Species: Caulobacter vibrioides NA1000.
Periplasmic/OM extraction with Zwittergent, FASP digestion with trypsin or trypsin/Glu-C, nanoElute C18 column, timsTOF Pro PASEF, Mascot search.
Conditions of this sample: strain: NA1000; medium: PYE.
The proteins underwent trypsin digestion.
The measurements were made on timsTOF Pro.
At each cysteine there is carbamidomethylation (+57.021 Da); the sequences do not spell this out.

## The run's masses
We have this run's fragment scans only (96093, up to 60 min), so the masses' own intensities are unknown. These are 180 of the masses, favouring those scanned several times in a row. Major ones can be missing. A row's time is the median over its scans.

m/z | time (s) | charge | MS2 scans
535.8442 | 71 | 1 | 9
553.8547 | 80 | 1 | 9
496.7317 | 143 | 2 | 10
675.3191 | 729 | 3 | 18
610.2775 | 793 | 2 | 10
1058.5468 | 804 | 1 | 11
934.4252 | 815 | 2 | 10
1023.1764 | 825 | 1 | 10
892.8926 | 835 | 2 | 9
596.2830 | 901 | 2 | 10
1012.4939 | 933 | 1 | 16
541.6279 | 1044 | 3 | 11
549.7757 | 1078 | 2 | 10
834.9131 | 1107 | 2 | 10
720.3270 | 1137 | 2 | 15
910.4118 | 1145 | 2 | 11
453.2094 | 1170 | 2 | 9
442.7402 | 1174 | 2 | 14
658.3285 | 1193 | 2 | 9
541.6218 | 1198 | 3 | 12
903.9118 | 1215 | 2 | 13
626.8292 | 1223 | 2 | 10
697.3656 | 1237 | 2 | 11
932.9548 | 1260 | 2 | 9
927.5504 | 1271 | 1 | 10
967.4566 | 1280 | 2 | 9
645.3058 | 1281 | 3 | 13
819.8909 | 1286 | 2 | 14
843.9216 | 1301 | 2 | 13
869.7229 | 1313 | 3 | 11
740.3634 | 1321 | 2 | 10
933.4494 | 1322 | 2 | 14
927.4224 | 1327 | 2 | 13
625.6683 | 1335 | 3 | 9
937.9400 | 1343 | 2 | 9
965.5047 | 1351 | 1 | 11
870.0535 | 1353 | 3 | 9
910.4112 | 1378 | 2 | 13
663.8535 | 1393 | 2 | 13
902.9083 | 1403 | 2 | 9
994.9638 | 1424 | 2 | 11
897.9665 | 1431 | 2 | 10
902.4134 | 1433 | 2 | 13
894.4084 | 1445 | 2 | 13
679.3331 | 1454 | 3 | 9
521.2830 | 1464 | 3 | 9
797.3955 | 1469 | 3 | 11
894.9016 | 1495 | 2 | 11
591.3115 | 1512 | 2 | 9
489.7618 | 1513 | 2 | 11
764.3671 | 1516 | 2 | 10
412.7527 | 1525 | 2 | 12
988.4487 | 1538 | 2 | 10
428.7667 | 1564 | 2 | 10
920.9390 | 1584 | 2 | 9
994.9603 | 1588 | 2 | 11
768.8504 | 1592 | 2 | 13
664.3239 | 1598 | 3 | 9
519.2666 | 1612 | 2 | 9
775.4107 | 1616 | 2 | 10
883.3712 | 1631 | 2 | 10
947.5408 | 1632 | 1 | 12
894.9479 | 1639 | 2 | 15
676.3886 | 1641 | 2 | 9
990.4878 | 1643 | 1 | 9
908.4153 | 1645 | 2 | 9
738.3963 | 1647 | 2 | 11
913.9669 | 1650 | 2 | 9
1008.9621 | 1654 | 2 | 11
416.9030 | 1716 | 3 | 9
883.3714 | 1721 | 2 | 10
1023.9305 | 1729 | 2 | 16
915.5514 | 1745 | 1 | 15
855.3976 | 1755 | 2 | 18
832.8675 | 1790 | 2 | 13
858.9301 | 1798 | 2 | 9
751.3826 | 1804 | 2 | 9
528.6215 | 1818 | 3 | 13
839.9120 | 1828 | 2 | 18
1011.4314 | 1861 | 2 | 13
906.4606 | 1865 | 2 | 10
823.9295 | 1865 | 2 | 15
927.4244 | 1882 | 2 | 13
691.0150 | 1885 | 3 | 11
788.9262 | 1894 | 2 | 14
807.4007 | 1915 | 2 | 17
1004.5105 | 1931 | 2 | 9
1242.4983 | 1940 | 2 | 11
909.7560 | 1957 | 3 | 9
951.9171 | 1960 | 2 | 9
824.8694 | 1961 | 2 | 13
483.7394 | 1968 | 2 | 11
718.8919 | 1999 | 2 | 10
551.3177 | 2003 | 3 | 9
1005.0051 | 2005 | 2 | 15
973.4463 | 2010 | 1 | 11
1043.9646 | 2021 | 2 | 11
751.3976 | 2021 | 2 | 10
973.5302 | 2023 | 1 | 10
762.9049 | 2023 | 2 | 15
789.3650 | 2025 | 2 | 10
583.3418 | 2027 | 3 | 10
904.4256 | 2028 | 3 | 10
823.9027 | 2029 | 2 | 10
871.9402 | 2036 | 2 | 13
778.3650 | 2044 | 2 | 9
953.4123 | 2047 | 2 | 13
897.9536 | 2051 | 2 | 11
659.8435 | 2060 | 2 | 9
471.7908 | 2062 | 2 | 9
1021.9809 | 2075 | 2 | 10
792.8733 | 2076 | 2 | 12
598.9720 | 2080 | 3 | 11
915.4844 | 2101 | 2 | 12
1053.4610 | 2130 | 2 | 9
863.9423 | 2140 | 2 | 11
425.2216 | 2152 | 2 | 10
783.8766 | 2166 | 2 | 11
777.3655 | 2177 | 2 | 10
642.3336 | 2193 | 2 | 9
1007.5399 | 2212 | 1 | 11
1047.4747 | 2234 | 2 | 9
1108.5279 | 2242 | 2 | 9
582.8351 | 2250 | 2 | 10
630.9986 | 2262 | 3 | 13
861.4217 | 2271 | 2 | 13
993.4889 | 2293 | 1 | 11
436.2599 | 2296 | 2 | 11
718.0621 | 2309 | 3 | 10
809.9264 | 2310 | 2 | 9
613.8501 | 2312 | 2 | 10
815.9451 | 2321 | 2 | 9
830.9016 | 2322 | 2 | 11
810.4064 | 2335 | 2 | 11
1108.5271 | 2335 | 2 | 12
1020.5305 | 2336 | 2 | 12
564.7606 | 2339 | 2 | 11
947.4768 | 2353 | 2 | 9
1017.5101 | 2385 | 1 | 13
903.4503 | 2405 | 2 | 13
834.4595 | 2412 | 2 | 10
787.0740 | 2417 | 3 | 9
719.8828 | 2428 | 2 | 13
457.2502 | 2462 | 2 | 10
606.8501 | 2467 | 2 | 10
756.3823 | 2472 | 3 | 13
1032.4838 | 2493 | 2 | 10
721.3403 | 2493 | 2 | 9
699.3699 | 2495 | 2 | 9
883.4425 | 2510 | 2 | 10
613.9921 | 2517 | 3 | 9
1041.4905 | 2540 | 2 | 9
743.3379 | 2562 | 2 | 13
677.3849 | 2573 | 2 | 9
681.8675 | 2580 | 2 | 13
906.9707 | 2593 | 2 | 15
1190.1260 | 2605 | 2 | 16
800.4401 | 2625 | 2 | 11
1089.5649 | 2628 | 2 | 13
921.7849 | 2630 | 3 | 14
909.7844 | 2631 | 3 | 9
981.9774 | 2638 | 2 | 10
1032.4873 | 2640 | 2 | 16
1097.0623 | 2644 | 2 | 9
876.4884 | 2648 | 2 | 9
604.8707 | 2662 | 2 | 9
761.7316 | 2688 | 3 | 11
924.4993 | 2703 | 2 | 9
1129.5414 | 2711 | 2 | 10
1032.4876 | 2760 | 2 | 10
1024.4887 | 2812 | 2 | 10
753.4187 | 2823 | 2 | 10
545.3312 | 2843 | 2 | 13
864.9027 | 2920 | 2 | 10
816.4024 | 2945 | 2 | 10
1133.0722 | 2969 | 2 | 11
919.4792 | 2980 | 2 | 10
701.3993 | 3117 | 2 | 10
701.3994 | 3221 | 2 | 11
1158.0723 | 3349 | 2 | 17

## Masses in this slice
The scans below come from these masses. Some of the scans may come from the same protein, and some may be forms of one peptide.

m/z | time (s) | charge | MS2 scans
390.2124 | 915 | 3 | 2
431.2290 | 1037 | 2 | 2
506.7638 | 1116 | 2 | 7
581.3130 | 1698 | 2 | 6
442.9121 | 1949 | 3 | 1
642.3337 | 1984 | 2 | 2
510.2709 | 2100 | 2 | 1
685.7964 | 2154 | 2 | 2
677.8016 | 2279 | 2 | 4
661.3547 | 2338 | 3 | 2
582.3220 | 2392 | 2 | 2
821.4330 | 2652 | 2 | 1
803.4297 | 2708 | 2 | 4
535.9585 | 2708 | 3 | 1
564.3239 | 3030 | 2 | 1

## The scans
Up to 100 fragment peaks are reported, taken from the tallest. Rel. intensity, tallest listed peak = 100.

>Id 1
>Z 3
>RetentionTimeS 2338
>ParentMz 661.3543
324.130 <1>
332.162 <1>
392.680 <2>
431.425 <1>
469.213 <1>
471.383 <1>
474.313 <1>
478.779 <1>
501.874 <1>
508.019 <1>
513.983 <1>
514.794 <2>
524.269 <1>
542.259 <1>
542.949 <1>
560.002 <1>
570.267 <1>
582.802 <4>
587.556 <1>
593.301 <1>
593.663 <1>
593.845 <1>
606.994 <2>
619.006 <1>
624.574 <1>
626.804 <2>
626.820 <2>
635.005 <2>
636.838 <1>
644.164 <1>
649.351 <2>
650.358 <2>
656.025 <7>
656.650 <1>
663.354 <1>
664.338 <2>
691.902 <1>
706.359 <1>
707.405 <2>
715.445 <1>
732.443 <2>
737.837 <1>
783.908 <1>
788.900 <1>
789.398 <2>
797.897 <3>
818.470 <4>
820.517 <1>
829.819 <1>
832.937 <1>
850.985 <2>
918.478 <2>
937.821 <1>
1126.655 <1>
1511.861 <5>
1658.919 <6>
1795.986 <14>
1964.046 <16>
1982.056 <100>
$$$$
Marked peaks:
1982.056	parent
1795.986	y16
1658.919	y15
1511.861	y14
818.470	y7
582.802	b11^2+
797.897	b15^2+
650.358	y12^2+
918.478	b17^2+
789.398	b15-18^2+ isotope
570.267	b5
788.900	b15-18^2+
324.130	b3
Shortlist:
- EGHFVLSSGLHSPVFLQK [0.90]

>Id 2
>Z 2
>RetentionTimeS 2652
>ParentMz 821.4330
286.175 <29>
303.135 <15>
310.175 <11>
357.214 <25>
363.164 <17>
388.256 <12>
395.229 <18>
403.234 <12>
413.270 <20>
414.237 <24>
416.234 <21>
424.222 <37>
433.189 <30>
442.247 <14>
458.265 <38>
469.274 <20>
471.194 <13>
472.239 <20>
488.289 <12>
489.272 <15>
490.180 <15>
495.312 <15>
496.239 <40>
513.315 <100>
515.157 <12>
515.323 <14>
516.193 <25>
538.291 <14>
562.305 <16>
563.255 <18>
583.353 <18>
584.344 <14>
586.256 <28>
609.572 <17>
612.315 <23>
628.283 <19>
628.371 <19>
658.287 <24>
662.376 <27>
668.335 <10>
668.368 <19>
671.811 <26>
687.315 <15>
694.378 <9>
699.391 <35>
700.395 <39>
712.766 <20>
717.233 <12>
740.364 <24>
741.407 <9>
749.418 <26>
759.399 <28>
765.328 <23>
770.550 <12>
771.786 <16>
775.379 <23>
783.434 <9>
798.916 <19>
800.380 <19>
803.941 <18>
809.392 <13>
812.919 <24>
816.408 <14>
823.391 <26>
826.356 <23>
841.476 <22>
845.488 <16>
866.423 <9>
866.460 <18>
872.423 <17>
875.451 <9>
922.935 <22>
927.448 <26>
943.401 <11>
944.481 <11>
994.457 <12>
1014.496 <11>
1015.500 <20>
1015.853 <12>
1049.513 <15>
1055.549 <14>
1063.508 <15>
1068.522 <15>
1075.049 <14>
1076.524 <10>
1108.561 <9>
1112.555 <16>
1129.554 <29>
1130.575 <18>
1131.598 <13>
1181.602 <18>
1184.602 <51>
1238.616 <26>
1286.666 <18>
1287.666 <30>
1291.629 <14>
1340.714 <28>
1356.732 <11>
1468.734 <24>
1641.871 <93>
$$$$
Marked peaks:
513.315	y4
1184.602	y10
458.265	b5
699.391	y5
286.175	b3
1129.554	b11
357.214	b4
812.919	parent-17^2+
628.371	b7
872.423	b9
1014.496	y8
Shortlist:
- TLAATGLEDAWPIQR [0.99]

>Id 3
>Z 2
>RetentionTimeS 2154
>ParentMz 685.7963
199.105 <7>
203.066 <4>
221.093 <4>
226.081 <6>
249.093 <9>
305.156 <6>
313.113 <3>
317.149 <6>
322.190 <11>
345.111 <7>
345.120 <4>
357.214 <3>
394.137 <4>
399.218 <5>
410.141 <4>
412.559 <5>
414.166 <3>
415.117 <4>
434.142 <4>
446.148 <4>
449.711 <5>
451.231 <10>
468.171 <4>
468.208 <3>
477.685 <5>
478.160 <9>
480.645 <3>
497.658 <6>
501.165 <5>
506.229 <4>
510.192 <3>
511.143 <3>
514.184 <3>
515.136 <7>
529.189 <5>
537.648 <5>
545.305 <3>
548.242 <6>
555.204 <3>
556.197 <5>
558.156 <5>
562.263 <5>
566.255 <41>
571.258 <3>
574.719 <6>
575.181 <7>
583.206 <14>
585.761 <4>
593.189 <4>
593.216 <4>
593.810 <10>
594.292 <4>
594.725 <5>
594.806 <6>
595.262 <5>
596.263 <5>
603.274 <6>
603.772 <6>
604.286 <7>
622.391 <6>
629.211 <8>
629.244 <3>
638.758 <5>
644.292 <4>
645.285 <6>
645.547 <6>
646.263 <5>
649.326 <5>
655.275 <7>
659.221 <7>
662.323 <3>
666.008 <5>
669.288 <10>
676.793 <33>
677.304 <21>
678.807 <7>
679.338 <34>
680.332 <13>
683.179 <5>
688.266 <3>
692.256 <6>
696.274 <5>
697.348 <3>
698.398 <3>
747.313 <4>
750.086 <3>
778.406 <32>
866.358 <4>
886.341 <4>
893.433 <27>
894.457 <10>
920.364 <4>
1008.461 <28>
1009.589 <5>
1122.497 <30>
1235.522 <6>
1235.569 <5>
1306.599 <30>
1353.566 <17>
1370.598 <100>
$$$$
Marked peaks:
566.255	y4
679.338	y5
676.793	parent-18^2+
778.406	y6
1122.497	y9
1008.461	y8
893.433	y7
322.190	y2
451.231	y3
478.160	b4
249.093	b2
575.181	b5-18
548.242	y4-18
305.156	y2-17
603.274	y10-18^2+
603.772	y10-17^2+
692.256	b6
529.189	b5-64
920.364	b8
446.148	internal TNDD
593.189	b5
345.120	b3-18
221.093	a2
662.323	y5-17
Shortlist:
- M[Oxidation]TNDDVLDEFR [0.99]

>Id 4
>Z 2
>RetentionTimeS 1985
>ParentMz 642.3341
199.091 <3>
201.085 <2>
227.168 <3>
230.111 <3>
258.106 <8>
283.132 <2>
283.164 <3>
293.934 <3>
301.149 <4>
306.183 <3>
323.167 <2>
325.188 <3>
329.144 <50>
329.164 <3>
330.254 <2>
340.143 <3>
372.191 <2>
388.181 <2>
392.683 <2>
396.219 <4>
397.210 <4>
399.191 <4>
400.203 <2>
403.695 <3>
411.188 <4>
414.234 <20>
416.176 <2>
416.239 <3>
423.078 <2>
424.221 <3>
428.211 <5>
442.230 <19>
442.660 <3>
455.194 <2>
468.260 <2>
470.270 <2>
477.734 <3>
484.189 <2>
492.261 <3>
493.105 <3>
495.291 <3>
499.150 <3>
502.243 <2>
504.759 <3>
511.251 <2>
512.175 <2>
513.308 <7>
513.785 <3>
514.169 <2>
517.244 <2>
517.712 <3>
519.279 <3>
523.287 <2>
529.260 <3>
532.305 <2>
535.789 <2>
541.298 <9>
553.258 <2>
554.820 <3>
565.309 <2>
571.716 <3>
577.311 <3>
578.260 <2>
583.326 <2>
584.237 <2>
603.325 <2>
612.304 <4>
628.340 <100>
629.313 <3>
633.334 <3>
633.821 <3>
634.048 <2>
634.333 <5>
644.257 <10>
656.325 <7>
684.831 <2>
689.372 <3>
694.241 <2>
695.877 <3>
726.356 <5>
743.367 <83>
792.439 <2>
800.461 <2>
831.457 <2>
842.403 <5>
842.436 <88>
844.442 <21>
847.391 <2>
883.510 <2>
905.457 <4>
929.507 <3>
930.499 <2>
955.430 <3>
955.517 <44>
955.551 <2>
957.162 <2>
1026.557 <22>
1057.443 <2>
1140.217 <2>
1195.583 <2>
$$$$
Marked peaks:
628.340	y5
842.436	y7
743.367	y6
329.144	b4
955.517	y8
1026.557	y9
414.234	a5
442.230	b5
541.298	b6
258.106	b3
656.325	b7
301.149	a4
424.221	b5-18
513.785	y9^2+
230.111	a3
633.821	parent-17^2+
633.334	parent-18^2+
201.085	internal EA
523.287	b6-18
372.191	y6^2+
1195.583	y11-17
Shortlist:
- AGEAIVDPLQDR [0.90]

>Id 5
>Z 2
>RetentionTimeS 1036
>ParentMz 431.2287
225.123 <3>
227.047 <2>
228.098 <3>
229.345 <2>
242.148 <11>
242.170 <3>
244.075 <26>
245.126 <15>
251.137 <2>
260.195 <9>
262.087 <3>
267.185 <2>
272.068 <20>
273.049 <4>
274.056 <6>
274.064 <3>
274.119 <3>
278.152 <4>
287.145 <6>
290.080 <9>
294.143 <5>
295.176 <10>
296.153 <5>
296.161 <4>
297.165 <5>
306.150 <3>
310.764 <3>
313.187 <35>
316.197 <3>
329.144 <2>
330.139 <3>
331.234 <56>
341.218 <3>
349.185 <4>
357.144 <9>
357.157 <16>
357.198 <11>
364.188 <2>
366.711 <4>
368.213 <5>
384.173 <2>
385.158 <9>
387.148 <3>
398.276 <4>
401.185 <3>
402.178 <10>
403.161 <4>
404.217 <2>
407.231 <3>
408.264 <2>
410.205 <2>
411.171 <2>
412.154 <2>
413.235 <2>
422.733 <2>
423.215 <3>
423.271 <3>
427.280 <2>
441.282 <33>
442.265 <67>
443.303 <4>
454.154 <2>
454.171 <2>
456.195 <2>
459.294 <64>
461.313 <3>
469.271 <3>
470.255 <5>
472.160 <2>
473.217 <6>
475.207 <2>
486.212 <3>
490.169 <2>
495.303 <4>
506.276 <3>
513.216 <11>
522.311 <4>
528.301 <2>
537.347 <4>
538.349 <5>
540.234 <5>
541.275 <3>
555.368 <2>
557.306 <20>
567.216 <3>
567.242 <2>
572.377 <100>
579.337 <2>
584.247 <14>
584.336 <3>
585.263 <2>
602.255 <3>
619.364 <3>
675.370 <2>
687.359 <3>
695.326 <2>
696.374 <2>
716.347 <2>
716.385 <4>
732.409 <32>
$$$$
Marked peaks:
572.377	y5
442.265	y4-17
459.294	y4
331.234	y3
313.187	internal IQA
441.282	y4-18
732.409	y6
272.068	b2-18
584.247	b5-18
242.148	internal IQ
513.216	b4-18
402.178	internal CIQ
290.080	b2
260.195	y2
385.158	b3-18
473.217	internal CIQA
403.161	b3
366.711	y6^2+
262.087	a2
274.119	internal CI
602.255	b5
Shortlist:
- ECIQAIK [0.98]

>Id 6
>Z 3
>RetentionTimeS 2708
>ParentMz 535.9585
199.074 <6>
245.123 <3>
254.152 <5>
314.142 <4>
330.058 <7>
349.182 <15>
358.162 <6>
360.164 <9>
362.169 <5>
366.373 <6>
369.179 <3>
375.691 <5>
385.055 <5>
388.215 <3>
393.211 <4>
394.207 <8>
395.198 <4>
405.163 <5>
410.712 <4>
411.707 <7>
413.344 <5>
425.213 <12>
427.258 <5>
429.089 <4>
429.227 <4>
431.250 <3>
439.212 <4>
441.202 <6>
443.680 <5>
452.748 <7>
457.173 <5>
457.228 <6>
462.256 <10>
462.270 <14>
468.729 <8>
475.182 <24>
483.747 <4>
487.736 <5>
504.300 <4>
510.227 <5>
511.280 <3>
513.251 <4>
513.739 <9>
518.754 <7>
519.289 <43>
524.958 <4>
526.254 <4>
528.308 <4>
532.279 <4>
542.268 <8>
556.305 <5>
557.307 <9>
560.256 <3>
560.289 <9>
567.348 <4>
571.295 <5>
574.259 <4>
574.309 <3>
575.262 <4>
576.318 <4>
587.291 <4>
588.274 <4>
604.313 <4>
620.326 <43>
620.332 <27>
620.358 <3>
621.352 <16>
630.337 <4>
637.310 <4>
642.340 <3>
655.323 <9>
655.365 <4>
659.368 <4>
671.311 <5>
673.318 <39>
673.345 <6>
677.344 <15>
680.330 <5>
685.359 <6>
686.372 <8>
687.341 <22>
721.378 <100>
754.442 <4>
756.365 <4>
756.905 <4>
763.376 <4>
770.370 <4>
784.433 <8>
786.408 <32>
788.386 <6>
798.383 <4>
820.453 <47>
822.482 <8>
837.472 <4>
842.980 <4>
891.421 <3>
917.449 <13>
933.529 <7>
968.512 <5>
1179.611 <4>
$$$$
Marked peaks:
721.378	y7
820.453	y8
519.289	y5
673.318	b6
786.408	b7
620.332	y6
475.182	internal MVED
349.182	y3
462.270	y4
655.323	b6-18
933.529	y9
457.228	internal VEDI
358.162	internal EDI
968.512	b9-18
630.337	y12-17^2+
245.123	y2-17
Shortlist:
- VVMVEDIVTTGLSSR [0.99]

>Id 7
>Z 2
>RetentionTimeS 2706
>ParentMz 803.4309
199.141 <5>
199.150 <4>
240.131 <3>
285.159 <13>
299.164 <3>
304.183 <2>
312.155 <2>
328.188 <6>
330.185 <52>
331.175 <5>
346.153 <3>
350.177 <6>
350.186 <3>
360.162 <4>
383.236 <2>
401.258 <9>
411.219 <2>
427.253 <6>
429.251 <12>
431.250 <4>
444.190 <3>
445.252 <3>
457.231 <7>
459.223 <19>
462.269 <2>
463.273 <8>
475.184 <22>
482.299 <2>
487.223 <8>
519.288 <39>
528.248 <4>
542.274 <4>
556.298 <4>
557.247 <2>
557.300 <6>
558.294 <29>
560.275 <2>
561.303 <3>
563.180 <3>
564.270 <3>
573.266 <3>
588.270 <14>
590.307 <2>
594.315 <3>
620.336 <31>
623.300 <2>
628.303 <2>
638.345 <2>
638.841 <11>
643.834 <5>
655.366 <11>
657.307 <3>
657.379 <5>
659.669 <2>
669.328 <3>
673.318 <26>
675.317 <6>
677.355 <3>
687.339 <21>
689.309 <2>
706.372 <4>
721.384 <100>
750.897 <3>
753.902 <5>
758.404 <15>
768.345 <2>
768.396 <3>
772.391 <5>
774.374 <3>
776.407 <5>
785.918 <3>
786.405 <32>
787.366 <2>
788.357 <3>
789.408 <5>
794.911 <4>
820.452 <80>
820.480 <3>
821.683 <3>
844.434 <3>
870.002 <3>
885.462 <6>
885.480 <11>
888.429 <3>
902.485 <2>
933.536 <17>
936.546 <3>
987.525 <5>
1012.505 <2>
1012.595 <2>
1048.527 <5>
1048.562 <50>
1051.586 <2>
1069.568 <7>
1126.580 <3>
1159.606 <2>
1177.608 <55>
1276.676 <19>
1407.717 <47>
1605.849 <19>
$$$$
Same neutral mass as scan 6, at another charge and at about the same time. Shared peaks include scan 6's b6, b7, y4, y5, y6, y7, y8 and y9.
Marked peaks:
721.384	y7
820.452	y8
1177.608	y11
330.185	b3
1048.562	y10
1407.717	y13
519.288	y5
786.405	b7
620.336	y6
558.294	b5
673.318	b6
475.184	internal MVED
1276.676	y12
1605.849	parent
933.536	y9
429.251	b4
885.480	b8
638.841	y12^2+
401.258	a4
1069.568	b10-18
457.231	internal VEDI
328.188	internal DIV
331.175	y3-18
753.902	y14^2+
199.141	b2
360.162	internal MVE
794.911	parent-17^2+
768.396	b7-18
1126.580	b11-18
462.269	y4
1159.606	y11-18
Shortlist:
- VVMVEDIVTTGLSSR [0.99]

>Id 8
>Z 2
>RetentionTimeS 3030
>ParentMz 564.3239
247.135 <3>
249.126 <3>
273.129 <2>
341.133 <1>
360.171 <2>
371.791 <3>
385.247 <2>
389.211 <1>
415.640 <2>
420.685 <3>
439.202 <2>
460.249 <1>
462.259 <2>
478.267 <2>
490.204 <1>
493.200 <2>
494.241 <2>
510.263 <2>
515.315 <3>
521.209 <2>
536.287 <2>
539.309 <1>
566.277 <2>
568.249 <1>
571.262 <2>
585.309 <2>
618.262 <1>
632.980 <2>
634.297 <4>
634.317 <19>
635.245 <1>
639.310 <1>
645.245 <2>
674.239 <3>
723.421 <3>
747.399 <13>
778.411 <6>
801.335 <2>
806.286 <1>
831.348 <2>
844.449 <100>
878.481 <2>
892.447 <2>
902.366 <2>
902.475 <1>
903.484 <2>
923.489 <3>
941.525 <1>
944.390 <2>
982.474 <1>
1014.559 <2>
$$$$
Marked peaks:
844.449	y7
634.317	y5
747.399	y6
1014.559	y9
Shortlist:
- LAVPLAAWMR [0.90]

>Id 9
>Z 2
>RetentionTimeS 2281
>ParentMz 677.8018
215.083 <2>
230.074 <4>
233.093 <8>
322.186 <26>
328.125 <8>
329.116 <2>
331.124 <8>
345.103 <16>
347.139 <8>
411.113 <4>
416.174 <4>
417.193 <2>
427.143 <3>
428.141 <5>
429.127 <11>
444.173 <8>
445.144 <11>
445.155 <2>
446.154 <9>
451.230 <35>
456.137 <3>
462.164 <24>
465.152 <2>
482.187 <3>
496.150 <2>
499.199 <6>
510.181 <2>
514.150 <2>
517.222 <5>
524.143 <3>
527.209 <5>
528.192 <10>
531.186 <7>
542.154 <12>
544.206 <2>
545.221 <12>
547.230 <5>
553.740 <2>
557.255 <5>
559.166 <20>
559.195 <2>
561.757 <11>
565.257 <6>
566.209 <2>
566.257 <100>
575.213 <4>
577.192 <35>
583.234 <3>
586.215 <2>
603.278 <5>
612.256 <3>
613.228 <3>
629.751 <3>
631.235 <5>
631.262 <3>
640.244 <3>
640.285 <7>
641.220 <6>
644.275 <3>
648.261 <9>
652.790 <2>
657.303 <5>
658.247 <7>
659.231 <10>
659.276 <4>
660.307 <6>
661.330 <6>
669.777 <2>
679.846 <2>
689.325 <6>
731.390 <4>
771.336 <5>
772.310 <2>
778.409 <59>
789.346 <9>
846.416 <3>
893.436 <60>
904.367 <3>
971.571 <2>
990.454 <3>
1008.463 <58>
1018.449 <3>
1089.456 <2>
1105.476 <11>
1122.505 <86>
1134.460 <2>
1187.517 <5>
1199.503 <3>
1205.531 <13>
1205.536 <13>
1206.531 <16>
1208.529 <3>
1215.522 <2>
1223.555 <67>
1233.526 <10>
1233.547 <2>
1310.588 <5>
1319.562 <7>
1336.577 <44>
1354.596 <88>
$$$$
Against scan 3, the neutral mass is about 15.99 Da lighter. Shared peaks include that scan's y2, y3, y4, y6, y7, y8 and y9. Shifted by that mass: scan 3's b4 to 462.164, b5 to 577.192, b8 to 904.367.
Marked peaks:
566.257	y4
1354.596	parent
1122.505	y9
1223.555	y10
893.436	y7
778.409	y6
1008.463	y8
577.192	b5
451.230	y3
322.186	y2
462.164	b4
1206.531	y10-17
345.103	internal NDD
1205.536	y10-18
445.144	b4-17
561.757	y9^2+
1105.476	y9-17
659.231	b6-17
789.346	b7
446.154	internal TNDD
233.093	b2
347.139	b3
331.124	internal TND
444.173	internal NDDV
658.247	b6-18
661.330	y5-18
603.278	y10-18^2+
771.336	b7-18
904.367	b8
990.454	y8-18
215.083	b2-18
Shortlist:
- MTNDDVLDEFR [0.99]

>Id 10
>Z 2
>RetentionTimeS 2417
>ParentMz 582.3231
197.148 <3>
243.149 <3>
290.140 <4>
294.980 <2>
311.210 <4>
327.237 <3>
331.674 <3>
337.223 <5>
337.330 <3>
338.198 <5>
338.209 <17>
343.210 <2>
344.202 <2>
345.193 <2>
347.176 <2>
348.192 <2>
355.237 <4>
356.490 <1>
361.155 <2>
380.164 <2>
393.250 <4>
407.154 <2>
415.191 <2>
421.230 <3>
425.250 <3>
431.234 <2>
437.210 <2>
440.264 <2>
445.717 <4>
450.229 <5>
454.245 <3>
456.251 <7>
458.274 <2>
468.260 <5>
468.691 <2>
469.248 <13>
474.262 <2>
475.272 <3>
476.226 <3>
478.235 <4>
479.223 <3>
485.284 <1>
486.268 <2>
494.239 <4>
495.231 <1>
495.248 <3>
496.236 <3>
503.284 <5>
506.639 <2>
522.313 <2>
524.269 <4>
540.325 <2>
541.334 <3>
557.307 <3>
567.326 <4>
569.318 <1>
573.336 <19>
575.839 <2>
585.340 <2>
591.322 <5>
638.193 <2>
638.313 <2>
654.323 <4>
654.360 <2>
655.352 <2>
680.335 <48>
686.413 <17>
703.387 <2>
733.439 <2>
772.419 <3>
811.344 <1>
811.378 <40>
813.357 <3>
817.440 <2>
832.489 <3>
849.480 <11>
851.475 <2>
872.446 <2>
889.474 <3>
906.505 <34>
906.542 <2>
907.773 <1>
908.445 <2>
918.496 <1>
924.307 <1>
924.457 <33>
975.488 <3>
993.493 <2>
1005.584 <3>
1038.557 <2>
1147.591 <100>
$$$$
Marked peaks:
906.505	y8
573.336	y5
686.413	y6
849.480	y7
456.251	y4-18
591.322	b6
503.284	y9^2+
478.235	b5
425.250	y7^2+
889.474	y8-17
1005.584	y9
474.262	y4
Shortlist:
- SAVGYLVEGLR [0.99]
Looks chimeric with: QLLMVSGFDR/2 at m/z 583.30, with b3 355.237, y4 494.239, b5 585.340, y6 680.335, y7 811.378, y8 924.457

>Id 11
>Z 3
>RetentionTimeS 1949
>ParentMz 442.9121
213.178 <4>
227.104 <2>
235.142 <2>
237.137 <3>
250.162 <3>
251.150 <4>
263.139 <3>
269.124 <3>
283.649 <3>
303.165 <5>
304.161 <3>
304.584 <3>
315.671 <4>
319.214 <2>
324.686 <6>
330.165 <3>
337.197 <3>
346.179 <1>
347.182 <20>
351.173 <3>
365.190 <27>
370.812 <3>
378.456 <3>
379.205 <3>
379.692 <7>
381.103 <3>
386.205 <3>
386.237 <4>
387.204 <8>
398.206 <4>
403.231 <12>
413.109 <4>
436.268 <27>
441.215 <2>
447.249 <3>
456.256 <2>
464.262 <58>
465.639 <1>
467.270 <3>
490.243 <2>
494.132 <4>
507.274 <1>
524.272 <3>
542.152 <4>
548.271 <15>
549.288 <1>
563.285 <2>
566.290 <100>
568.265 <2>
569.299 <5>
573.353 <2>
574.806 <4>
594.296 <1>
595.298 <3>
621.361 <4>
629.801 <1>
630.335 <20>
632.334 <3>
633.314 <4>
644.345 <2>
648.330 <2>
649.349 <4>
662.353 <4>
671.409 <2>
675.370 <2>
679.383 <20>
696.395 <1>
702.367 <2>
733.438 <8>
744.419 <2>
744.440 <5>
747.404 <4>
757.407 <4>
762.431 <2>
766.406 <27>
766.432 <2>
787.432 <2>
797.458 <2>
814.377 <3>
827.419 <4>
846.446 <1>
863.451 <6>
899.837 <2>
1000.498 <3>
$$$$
Marked peaks:
566.290	y4
464.262	b4
766.406	y6
436.268	a4
365.190	b3
679.383	y5
347.182	b3-18
630.335	b6-18
403.231	y3
863.451	y7
662.353	y5-17
251.150	b2
315.671	b6-18^2+
263.139	internal YV
283.649	y4^2+
386.205	y3-17
304.161	y2
337.197	a3
235.142	internal YV-28
846.446	y7-17
Shortlist:
- HLNVPSIYVER [0.99]

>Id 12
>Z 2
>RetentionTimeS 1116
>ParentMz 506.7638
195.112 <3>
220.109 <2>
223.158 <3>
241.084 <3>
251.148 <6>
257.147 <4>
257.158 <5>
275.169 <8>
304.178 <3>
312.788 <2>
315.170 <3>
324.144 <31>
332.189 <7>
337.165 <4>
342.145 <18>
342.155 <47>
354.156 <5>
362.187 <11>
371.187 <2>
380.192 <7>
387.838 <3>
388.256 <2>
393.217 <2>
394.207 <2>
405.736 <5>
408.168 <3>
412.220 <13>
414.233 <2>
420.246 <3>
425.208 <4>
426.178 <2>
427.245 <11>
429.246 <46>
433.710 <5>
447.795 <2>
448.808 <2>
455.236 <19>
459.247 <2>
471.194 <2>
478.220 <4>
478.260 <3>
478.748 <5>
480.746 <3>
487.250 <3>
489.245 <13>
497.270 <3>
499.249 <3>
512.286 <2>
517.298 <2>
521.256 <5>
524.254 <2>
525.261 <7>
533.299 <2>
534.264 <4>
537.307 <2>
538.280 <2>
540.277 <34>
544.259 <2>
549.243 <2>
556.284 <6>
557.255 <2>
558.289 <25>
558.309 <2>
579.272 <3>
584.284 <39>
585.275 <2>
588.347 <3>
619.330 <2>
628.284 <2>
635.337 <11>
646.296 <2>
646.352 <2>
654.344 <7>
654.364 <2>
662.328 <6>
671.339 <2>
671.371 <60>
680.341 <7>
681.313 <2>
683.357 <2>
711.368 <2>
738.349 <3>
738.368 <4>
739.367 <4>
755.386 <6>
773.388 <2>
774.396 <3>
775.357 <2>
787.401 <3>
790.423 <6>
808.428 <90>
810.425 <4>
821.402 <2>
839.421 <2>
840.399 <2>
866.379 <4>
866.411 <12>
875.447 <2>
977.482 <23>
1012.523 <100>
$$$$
Marked peaks:
1012.523	parent
808.428	y7
671.371	y6
342.155	b3
429.246	y4
584.284	b5
540.277	y5-18
324.144	b3-18
558.289	y5
455.236	b4
412.220	y4-17
866.411	b8
427.245	a4
275.169	y2
332.189	y3
380.192	internal HLE
654.344	y6-17
556.284	a5
790.423	y7-18
251.148	internal HL
433.710	b8^2+
478.260	y8^2+
315.170	y3-17
738.349	b7
Shortlist:
- GFHLEPGQK [0.99]

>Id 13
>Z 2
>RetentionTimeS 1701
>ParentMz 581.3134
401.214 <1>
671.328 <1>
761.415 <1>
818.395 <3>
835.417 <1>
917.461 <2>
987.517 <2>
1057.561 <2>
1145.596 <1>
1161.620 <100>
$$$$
Marked peaks:
1161.620	parent
818.395	y6-17
987.517	b8
917.461	y7-17
401.214	y3
671.328	y5-17
835.417	y6
761.415	b6
Shortlist:
- NLVFMRPER [0.90]

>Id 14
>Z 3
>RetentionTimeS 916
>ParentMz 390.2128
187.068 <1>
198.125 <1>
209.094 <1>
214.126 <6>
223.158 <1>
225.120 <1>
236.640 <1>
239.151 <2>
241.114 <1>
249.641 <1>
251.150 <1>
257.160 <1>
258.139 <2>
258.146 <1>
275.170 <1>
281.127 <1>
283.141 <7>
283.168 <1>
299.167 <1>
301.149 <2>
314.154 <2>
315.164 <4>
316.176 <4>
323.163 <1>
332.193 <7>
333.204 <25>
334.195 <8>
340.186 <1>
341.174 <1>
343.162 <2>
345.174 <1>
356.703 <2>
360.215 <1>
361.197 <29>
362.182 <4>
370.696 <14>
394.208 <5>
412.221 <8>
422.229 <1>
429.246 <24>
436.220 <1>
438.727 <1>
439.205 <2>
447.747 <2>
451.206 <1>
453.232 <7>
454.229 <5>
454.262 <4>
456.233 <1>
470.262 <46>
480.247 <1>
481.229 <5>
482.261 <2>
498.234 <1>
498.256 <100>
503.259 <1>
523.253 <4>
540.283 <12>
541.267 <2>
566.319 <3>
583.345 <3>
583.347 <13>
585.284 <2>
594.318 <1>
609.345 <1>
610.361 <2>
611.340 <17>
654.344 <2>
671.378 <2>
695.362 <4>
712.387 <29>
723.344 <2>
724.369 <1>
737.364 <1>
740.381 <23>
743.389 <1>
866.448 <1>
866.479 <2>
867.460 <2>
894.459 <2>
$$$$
Against scan 12, this peptide measures about 156.10 Da heavier. The peaks in common include scan 12's y2, y3, y4 and y6. Moved by the same mass: scan 12's b3 to 498.256 (b4 here), b4 to 611.340 (b5 here), b5 to 740.381 (b6 here), b7 to 894.459 (b8 here).
Marked peaks:
498.256	b4
470.262	a4
361.197	b3
712.387	a6
333.204	a3
429.246	y4
740.381	b6
611.340	b5
370.696	b6^2+
540.283	y5-18
412.221	y4-17
283.141	internal PGQ
332.193	y3
214.126	b2
481.229	b4-17
315.164	y3-17
362.182	b6-17^2+
583.345	a5
541.267	y5-17
723.344	b6-17
654.344	y6-17
671.378	y6
894.459	b8
257.160	y2-18
251.150	internal HL
480.247	b4-18
258.146	y2-17
594.318	b5-17
275.170	y2
438.727	b8-18^2+
340.186	internal LEP
Shortlist:
- RGFHLEPGQK [0.99]

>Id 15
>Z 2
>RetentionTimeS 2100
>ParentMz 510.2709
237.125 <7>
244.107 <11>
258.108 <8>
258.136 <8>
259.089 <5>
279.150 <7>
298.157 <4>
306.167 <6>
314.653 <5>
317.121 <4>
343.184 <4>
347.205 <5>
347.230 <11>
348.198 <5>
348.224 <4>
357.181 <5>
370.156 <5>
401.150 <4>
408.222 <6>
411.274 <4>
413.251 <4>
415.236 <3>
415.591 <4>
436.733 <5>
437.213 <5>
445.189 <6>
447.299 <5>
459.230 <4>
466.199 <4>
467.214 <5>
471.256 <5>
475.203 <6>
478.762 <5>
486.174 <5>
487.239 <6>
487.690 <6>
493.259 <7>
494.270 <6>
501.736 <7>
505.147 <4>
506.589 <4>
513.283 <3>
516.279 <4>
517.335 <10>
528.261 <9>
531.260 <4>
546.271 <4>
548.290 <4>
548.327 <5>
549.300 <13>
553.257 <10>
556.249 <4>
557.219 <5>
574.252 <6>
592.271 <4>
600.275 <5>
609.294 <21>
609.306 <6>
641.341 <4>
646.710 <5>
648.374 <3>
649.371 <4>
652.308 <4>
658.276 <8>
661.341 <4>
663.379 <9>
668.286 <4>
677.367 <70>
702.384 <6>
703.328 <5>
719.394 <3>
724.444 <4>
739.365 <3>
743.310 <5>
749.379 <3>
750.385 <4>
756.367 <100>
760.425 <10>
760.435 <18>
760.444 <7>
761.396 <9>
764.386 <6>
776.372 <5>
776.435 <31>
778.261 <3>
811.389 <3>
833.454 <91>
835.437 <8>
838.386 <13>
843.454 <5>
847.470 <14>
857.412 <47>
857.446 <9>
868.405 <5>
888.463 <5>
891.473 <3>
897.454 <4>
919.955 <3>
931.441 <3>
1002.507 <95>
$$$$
Marked peaks:
833.454	y8
677.367	y6
776.435	y7
347.230	y3
244.107	b2
517.335	y5
574.252	b5
408.222	y8-18^2+
Shortlist:
- WGVCAVSLK [0.99]
Looks chimeric with: TASPLLFDR/2 at m/z 510.28, with y3 437.213, y5 663.379, y6 760.435, y7 847.470

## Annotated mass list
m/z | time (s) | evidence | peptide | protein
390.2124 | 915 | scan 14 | RGFHLEPGQK | pyrE
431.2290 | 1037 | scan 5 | ECIQAIK | pyrE
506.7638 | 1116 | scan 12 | GFHLEPGQK | pyrE
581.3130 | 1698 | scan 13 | NLVFMRPER | pyrE
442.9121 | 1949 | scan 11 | HLNVPSIYVER | pyrE
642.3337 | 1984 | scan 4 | AGEAIVDPLQDR | D-mannonate oxidoreductase (A0A0H3C9R1)
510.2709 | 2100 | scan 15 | WGVCAVSLK | D-mannonate oxidoreductase (A0A0H3C9R1)
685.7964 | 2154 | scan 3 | M[Oxidation]TNDDVLDEFR | pyrE
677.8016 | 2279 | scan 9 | MTNDDVLDEFR | pyrE
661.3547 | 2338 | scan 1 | EGHFVLSSGLHSPVFLQK | pyrE
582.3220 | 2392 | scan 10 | SAVGYLVEGLR | D-mannonate oxidoreductase (A0A0H3C9R1)
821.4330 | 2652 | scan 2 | TLAATGLEDAWPIQR | D-mannonate oxidoreductase (A0A0H3C9R1)
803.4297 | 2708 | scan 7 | VVMVEDIVTTGLSSR | pyrE
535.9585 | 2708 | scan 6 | VVMVEDIVTTGLSSR | pyrE
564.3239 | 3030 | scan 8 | LAVPLAAWMR | D-mannonate oxidoreductase (A0A0H3C9R1)

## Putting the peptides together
- Scans 1, 3, 5, 6, 7, 9, 11, 12, 13 and 14: 8 peptides of Orotate phosphoribosyltransferase (pyrE, B8H621). These scans cover residues 1-11, 18-44, 83-93 and 102-133 of its 194 residues.
- Scans 2, 4, 8, 10 and 15: 5 peptides of D-mannonate oxidoreductase (CCNA_01554, A0A0H3C9R1). These scans cover residues 66-74, 167-177, 247-261, 406-415 and 423-434 of its 482 residues.